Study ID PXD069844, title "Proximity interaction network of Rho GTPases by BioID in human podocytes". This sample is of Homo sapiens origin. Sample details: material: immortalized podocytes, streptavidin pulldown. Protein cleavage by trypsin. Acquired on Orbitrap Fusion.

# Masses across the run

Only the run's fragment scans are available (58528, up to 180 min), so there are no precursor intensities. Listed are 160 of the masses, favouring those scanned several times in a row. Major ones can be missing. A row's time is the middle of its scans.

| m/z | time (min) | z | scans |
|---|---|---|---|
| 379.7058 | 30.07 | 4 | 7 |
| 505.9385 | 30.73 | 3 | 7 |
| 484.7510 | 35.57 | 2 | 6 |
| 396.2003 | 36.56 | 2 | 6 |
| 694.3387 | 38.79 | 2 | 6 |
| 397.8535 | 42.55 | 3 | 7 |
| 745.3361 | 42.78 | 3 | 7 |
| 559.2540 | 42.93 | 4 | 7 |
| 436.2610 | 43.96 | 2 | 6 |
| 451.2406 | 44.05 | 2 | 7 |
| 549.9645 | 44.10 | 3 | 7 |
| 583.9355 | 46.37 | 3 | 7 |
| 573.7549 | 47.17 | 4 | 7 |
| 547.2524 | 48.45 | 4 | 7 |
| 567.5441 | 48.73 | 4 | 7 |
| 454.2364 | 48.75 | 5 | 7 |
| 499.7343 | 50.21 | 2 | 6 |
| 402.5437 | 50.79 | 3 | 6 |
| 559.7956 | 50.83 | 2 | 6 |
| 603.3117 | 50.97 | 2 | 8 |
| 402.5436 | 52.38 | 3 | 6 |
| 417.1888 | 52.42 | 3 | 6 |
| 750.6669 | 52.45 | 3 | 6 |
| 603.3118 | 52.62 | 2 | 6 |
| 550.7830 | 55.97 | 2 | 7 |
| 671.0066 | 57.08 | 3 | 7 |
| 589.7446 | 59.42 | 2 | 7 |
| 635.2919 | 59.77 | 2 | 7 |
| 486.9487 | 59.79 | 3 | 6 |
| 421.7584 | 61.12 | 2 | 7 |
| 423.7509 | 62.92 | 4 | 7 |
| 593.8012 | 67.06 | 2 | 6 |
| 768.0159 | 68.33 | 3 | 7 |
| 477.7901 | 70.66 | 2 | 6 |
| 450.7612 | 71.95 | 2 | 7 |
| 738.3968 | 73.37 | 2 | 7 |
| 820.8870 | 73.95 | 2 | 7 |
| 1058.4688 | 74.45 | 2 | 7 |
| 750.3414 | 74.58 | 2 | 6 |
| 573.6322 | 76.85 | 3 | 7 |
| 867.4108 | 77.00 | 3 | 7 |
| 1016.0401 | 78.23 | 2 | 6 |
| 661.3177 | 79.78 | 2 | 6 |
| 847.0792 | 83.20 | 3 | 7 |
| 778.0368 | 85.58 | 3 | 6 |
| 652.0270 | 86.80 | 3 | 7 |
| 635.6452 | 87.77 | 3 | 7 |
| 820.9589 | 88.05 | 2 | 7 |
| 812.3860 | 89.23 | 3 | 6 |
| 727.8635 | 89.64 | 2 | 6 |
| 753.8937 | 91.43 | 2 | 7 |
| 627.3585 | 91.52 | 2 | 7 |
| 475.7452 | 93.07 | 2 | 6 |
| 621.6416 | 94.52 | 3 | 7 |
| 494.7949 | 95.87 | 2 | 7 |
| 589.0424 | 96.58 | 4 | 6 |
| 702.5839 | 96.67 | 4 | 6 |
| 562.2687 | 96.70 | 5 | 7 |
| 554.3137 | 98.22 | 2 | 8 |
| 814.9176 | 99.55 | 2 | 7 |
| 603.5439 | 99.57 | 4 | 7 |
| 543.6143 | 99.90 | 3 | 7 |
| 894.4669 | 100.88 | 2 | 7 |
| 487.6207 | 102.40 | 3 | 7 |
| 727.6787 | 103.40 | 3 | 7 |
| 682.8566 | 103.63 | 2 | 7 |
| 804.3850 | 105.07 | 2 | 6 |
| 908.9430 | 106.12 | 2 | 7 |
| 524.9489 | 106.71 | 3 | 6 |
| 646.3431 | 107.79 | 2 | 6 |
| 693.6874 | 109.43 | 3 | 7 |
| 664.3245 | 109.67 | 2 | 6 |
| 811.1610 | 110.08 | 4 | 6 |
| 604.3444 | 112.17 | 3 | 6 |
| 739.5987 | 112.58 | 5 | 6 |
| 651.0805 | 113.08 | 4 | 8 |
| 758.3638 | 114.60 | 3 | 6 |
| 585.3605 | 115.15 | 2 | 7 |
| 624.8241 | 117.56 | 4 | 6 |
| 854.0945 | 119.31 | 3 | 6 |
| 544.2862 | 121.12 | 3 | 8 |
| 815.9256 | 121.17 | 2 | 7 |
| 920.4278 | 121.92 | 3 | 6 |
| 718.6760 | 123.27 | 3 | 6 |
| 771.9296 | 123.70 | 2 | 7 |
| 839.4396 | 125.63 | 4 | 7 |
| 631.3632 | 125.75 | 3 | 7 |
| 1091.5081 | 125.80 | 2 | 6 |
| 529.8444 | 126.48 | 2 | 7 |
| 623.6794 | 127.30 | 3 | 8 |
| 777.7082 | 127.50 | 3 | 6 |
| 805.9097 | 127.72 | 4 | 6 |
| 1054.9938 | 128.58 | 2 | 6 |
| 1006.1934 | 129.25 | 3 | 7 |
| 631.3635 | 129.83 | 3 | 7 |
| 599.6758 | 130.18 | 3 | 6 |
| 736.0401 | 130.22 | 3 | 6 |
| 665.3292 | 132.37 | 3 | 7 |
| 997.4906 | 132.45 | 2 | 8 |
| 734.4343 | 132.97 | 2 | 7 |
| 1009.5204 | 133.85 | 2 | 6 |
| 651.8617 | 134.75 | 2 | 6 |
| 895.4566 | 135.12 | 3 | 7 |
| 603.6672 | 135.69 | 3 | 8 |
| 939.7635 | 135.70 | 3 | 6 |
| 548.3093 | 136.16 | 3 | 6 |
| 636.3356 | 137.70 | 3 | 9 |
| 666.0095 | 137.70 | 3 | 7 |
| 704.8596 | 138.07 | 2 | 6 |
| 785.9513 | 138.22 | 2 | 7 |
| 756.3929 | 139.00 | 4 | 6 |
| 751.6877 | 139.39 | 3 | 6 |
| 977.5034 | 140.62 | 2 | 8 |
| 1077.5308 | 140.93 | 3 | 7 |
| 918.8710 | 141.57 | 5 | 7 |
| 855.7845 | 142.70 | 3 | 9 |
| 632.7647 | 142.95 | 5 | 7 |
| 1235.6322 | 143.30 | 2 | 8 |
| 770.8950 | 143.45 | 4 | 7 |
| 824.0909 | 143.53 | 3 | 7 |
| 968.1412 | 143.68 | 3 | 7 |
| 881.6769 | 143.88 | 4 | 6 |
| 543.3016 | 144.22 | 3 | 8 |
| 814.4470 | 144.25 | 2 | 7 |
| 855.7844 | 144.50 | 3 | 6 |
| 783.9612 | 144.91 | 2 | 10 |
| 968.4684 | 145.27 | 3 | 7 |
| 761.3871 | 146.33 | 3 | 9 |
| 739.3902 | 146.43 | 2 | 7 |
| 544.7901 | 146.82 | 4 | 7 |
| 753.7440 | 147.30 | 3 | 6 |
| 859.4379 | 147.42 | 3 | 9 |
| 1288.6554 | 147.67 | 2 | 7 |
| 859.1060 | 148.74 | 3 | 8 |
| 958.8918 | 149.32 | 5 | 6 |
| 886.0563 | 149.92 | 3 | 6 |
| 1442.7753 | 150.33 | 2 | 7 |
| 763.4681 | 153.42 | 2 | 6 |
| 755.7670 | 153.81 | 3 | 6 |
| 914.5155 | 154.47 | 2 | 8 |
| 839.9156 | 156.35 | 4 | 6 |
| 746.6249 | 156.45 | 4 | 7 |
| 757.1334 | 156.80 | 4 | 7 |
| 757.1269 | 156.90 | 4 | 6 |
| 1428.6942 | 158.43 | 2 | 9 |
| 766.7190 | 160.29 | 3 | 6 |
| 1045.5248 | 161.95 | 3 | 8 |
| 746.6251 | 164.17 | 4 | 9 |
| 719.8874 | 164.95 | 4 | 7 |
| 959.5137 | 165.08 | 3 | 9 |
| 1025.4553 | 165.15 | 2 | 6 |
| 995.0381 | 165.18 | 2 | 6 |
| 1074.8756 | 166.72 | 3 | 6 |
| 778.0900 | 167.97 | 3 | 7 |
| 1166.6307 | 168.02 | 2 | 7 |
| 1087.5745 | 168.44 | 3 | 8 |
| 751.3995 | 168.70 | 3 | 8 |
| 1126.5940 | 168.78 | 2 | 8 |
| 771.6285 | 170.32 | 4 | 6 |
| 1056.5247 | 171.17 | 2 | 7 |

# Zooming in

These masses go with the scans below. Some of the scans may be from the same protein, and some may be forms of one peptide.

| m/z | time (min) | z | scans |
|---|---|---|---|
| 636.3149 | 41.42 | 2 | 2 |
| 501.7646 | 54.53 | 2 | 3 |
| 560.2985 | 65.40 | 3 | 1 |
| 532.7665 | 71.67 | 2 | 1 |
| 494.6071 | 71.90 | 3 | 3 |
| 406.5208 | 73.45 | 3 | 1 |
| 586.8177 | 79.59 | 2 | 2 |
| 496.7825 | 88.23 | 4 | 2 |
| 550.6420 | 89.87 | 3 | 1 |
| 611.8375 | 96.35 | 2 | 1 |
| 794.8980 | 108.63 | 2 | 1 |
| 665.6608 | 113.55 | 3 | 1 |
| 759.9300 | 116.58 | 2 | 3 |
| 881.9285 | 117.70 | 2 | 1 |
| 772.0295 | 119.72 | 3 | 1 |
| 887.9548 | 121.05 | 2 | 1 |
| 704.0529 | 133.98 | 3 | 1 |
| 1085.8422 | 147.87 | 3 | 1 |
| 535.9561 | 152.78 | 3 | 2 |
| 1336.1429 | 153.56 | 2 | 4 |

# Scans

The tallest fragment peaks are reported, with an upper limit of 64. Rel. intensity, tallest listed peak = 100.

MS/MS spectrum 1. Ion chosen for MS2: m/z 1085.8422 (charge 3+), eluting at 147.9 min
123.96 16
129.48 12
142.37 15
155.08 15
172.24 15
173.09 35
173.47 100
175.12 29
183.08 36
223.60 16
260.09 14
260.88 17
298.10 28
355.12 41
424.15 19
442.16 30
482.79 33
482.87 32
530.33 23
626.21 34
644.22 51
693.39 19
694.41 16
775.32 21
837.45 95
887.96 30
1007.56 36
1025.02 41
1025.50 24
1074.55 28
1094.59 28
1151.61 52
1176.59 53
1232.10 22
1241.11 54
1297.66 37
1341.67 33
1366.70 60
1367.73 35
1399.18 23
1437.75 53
Explained peaks: y1 175.12, y4 530.33, y5 693.39, y7 837.45, y9 1007.56, y10 1094.59, y11 1151.61, y14 1366.70, y15 1437.75, y18^2 887.96, y20^2 1025.02, y21^2 1074.55, y23^2 1176.59, y24^2 1241.11, y25^2 1297.66, b8 775.32, y24-H2O^2 1232.10, b2-H2O 183.08, b3-H2O 298.10, b4-H2O 355.12, b5-H2O 442.16, b7-H2O 644.22, a2 173.09, internal DGS 260.09
Peptide call: EADGSDSLEGFVLC[Carboxymethyl]HSIAGGTGSGLGSYLLER (good, 90%)

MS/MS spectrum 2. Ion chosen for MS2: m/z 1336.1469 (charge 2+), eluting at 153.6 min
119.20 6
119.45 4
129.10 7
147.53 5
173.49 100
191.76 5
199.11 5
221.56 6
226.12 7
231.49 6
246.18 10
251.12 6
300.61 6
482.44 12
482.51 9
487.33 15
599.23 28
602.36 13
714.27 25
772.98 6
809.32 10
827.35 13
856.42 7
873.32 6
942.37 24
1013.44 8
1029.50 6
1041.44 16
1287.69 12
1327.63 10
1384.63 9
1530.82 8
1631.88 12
Explained peaks: y2 246.18, y4 487.33, y5 602.36, y11 1287.69, b5 599.23, b6 714.27, b7 827.35, b8 942.37, b9 1041.44, b12 1384.63, y1-H2O 129.10, b7-H2O 809.32, p-NH3^2 1327.63
Peptide call: [Gln->pyro-Glu]-QEDKDDLDVTELTNEDLLDQLVK (good, 90%)

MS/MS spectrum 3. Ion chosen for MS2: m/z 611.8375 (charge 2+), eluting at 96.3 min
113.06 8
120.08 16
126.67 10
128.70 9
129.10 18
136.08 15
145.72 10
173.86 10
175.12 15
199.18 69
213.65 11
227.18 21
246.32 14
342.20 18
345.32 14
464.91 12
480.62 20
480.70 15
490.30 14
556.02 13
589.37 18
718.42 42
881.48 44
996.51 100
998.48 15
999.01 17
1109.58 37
Explained peaks: y1 175.12, y4 490.30, y5 589.37, y6 718.42, y7 881.48, y8 996.51, y9 1109.58, b2 227.18, b3 342.20, a2 199.18, Y immonium 136.08
Peptide call: ILDYEVTLTR (firm, 99%)

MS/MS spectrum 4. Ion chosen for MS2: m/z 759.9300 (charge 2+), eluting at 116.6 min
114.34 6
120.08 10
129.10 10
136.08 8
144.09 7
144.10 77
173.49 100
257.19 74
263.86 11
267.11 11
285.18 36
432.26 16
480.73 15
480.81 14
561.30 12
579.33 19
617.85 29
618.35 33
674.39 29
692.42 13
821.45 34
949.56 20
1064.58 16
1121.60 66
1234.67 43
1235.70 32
Explained peaks: nothing assigned
Peptide call: no confident match

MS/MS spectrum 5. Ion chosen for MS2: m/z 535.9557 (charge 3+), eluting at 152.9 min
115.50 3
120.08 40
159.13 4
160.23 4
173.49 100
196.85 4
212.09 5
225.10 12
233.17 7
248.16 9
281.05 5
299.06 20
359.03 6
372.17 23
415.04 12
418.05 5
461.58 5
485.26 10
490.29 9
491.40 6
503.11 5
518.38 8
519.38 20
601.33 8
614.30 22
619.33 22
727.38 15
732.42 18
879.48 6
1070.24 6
Explained peaks: y2 248.16, y4 490.29, y5 619.33, y6 732.42, y7 879.48, b2 225.10, b3 372.17, b4 485.26, b5 614.30, b6 727.38, y5-H2O 601.33, F immonium 120.08
Peptide call: SHFIEIFLEELTK (firm, 99%)

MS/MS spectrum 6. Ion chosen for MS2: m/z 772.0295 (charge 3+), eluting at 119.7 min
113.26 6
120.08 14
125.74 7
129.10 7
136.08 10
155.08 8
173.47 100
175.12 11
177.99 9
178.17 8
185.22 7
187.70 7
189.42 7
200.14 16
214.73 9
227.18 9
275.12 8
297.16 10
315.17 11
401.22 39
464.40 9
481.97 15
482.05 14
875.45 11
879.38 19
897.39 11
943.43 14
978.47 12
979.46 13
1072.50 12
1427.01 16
Explained peaks: y1 175.12, y3 401.22, y7 943.43, y8 1072.50, b8 897.39, b8-H2O 879.38, F immonium 120.08
Peptide call: DVHEDSLTVVFENNWQPER (good, 90%)

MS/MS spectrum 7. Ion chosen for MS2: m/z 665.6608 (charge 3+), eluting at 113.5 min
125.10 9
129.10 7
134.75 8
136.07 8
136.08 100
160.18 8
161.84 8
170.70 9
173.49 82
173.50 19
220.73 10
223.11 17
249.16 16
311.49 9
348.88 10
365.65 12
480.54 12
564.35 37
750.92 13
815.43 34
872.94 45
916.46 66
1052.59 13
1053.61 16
Explained peaks: y9^2 564.35, y13^2 815.43, y14^2 872.94, y15^2 916.46, a2 223.11, Y immonium 136.08
Peptide call: YSDEEEDLRTELNLLR (good, 90%)

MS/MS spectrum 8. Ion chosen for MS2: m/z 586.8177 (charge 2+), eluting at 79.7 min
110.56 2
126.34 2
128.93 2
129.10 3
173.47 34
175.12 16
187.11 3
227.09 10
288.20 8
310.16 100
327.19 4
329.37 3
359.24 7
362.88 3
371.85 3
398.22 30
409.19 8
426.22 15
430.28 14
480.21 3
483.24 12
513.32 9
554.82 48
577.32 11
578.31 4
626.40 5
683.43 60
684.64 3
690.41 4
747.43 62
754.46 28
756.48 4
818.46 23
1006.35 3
Explained peaks: nothing assigned
Peptide call: unassigned

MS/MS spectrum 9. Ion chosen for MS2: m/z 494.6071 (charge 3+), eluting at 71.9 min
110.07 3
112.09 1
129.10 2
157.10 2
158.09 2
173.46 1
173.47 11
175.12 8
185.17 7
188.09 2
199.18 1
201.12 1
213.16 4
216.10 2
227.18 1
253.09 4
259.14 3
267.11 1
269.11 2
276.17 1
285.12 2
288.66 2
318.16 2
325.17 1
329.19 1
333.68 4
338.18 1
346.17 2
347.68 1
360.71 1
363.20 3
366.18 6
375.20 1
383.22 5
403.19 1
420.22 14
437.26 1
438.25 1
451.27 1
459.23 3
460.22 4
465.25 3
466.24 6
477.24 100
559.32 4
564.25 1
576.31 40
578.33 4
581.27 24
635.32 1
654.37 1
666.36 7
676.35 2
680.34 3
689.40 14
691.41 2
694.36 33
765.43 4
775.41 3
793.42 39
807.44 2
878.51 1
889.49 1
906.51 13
Explained peaks: y1 175.12, y2 276.17, y3 363.20, y4 420.22, y5 477.24, y6 576.31, y6^2 288.66, y7 689.40, b2 216.10, b3 329.19, b4 466.24, b5 581.27, b6 694.36, b6^2 347.68, b7 793.42, b8 906.51, y1-NH3 158.09, y2-NH3 259.14, y3-NH3 346.17, y4-NH3 403.19, y5-H2O 459.23, y5-NH3 460.22, b6-H2O 676.35, b7-H2O 775.41, a4 438.25, a6 666.36, a7 765.43, a8 878.51, internal VG-CO 129.10, internal VG 157.10, internal IV-CO 185.17, internal IV 213.16, internal HD 253.09, internal IHD 366.18, internal HDIV 465.25, H immonium 110.07, R-NH3 immonium 112.09
Peptide call: SQIHDIVLVGGSTR (firm, 99%)

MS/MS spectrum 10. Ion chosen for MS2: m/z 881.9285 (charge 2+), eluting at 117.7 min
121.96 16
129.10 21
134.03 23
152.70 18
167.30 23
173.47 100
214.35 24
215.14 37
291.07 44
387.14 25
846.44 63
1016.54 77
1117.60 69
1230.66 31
Explained peaks: y7 846.44, y9 1016.54, y10 1117.60, y11 1230.66, a2 215.14, internal C[Carboxymethyl]E 291.07
Peptide call: EIC[Carboxymethyl]ELTGIDQSVLER (good, 90%)

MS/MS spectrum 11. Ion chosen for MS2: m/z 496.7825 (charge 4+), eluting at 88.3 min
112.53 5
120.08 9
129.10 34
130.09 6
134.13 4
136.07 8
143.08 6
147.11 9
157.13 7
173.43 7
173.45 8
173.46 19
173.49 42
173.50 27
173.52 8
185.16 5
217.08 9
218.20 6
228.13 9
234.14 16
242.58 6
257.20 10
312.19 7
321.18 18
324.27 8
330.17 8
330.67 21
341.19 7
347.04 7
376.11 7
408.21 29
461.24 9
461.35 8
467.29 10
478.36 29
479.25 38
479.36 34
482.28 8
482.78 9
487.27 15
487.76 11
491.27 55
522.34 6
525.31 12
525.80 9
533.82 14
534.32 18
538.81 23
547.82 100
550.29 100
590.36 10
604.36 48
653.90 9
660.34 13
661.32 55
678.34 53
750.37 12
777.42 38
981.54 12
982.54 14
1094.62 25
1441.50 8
Explained peaks: y1 147.11, y2 234.14, y3 321.18, y4 408.21, y5 479.25, y6 550.29, y7 678.34, y8 777.42, b2 257.20, b2^2 129.10, b10 981.54, b10^2 491.27, b11 1094.62, b11^2 547.82, b12^2 604.36, b13^2 653.90, y1-NH3 130.09, y5-H2O 461.24, y7-H2O 660.34, y7-NH3 661.32, y7-H2O^2 330.67, b11-H2O^2 538.81, internal AA 143.08, internal SE 217.08, internal VQ 228.13, internal SEL 330.17, b10+i 982.54
Peptide call: KKPAGPSVSELIVQAASSSK (firm, 99%)

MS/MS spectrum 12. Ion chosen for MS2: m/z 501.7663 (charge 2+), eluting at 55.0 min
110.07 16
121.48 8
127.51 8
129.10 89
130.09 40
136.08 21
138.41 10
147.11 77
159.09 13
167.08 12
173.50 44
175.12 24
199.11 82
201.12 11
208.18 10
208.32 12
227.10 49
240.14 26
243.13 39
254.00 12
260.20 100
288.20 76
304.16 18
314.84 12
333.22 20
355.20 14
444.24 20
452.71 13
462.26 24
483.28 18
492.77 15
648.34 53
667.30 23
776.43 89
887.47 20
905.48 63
Explained peaks: y1 147.11, y3 333.22, y4 462.26, y5 648.34, y6 776.43, y7 905.48, b2 227.10, b3 355.20, y1-H2O 129.10, y1-NH3 130.09, y7-H2O 887.47, y7-H2O^2 444.24, a2 199.11, p-H2O^2 492.77, W immonium 159.09
Peptide call: PEKWESVK (firm, 99%)

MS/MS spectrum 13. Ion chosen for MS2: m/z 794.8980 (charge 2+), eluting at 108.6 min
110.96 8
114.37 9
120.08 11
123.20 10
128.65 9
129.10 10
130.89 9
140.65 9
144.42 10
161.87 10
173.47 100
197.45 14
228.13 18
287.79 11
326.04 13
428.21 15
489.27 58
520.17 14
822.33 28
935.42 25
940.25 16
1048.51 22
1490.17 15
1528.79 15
Explained peaks: y5 489.27, y8 822.33, y9 935.42, y10 1048.51, b4 428.21, y1-H2O 129.10
Peptide call: AEINILLC[Carboxymethyl]GDPGTSK (good, 90%)

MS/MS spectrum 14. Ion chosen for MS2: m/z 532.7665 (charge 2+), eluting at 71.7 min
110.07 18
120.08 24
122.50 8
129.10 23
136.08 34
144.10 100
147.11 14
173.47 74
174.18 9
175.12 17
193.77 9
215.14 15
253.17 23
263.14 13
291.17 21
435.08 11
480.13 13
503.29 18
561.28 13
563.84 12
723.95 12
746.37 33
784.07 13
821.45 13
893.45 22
Explained peaks: nothing assigned
Peptide call: unknown

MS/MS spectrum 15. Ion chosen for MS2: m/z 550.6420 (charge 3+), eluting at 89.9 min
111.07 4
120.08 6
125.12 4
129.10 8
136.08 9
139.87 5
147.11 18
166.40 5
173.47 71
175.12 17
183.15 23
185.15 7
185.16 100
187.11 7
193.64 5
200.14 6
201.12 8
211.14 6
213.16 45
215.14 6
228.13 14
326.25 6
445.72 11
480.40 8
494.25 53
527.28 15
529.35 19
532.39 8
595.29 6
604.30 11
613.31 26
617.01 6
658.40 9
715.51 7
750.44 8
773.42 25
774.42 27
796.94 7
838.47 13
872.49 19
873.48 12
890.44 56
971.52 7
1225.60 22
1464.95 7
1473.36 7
Explained peaks: y1 147.11, y7 838.47, y10^2 527.28, y12 1225.60, y12^2 613.31, b2 213.16, b3 326.25, y1-H2O 129.10, y12-H2O^2 604.30, a2 185.16, F immonium 120.08
Peptide call: LVLVGDGGTGK[Carboxymethyl]TTFVK (speculative, 35%)

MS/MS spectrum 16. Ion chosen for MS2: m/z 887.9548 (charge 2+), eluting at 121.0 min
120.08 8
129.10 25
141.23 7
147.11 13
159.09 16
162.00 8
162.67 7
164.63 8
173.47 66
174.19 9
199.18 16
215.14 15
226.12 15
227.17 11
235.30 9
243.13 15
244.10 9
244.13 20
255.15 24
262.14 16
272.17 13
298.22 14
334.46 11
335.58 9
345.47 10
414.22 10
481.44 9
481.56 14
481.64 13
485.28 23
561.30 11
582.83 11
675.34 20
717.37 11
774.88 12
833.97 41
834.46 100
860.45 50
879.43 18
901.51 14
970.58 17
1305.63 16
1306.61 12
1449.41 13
Explained peaks: y1 147.11, y2 262.14, y4 561.30, y5 675.34, y7 901.51, y10 1305.63, y12^2 774.88, b2 227.17, y1-H2O 129.10, y2-H2O 244.13, a2 199.18, p-NH3^2 879.43, W immonium 159.09
Peptide call: ILDKC[Carboxymethyl]NEIINWLDK (firm, 99%)

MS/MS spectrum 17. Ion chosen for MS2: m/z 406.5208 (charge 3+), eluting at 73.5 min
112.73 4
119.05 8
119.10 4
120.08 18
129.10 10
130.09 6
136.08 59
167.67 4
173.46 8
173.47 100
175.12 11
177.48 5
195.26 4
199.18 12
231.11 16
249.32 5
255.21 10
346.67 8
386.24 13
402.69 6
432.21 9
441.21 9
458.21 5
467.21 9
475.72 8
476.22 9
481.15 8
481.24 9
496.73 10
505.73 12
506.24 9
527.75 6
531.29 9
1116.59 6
Explained peaks: nothing assigned
Peptide call: not identified

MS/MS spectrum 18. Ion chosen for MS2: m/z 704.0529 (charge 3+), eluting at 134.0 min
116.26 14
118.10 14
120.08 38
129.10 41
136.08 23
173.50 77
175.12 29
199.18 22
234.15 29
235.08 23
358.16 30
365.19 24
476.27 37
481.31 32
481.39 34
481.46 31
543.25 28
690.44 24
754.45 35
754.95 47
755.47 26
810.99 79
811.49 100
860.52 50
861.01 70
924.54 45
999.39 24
Explained peaks: y1 175.12, y13^2 754.45, y14^2 810.99, y15^2 860.52, y16^2 924.54, a2 235.08, y13^2+i 754.95, y14^2+i 811.49, y15^2+i 861.01
Peptide call: TC[Carboxymethyl]QVLEALNVLVNRPNIR (good, 90%)

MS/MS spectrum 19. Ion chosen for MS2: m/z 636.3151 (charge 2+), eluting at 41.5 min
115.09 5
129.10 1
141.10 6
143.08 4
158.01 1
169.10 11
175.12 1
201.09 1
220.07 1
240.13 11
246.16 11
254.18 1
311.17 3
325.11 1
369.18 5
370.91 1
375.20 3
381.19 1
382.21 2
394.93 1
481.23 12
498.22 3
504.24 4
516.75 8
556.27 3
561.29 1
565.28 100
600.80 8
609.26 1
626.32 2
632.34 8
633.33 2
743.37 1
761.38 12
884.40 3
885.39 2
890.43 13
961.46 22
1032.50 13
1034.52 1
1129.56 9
Explained peaks: y1 175.12, y2 246.16, y3 375.20, y4 504.24, y5 632.34, y6 761.38, y6^2 381.19, y7 890.43, y8 961.46, y8^2 481.23, y9 1032.50, y9^2 516.75, y10 1129.56, y10^2 565.28, y11^2 600.80, b2 143.08, b3 240.13, b4 311.17, b5 382.21, y6-H2O 743.37, y10-H2O^2 556.27, a2 115.09, internal AP-CO 141.10, internal AP 169.10, internal AE 201.09, internal PAAE 369.18, internal PAAEE 498.22, internal PAAEEK 626.32
Peptide call: AAPAAEEKEEAR (firm, 99%)

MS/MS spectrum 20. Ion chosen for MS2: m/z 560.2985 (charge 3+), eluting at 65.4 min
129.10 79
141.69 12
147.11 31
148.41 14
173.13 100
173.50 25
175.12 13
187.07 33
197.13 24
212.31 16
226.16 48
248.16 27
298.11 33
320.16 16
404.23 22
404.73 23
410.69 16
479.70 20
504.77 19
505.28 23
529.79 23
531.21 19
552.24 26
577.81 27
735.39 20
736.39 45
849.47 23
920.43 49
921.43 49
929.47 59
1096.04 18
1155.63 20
Explained peaks: nothing assigned
Peptide call: none found

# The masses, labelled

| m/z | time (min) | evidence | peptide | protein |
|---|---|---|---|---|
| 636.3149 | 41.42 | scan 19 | AAPAAEEKEEAR | SLC7A5 |
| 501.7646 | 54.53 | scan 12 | PEKWESVK | RSL1D1 |
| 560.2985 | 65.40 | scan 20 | unknown | - |
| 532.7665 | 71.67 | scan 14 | unknown | - |
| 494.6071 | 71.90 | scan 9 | SQIHDIVLVGGSTR | HSPA8 |
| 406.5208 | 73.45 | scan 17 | unknown | - |
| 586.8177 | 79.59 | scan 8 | unknown | - |
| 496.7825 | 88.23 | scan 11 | KKPAGPSVSELIVQAASSSK | H1-1 |
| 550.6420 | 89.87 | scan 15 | LVLVGDGGTGK[Carboxymethyl]TTFVK (only a guess) | RAN, if the peptide is right |
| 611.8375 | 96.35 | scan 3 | ILDYEVTLTR | IL6ST |
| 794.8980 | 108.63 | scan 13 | AEINILLC[Carboxymethyl]GDPGTSK | MCM4 |
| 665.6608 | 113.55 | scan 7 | YSDEEEDLRTELNLLR | NRK |
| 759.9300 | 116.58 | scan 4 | unknown | - |
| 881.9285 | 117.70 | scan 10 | EIC[Carboxymethyl]ELTGIDQSVLER | MYO1B |
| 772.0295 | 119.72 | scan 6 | DVHEDSLTVVFENNWQPER | FXR1 |
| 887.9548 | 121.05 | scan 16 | ILDKC[Carboxymethyl]NEIINWLDK | HSPA8 |
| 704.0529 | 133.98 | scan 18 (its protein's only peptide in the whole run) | TC[Carboxymethyl]QVLEALNVLVNRPNIR | UBE2L6 (rests on one peptide) |
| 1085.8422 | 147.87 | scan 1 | EADGSDSLEGFVLC[Carboxymethyl]HSIAGGTGSGLGSYLLER | TUBG1 (or a close relative) |
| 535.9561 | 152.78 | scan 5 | SHFIEIFLEELTK | RRP1 |
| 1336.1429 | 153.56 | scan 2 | [Gln->pyro-Glu]-QEDKDDLDVTELTNEDLLDQLVK | TMPO |

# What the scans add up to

- Scans 9 and 16: 2 peptides of Heat shock cognate 71 kDa protein (HSPA8, P11142). These scans cover residues 329-342 and 570-583 of its 646 residues.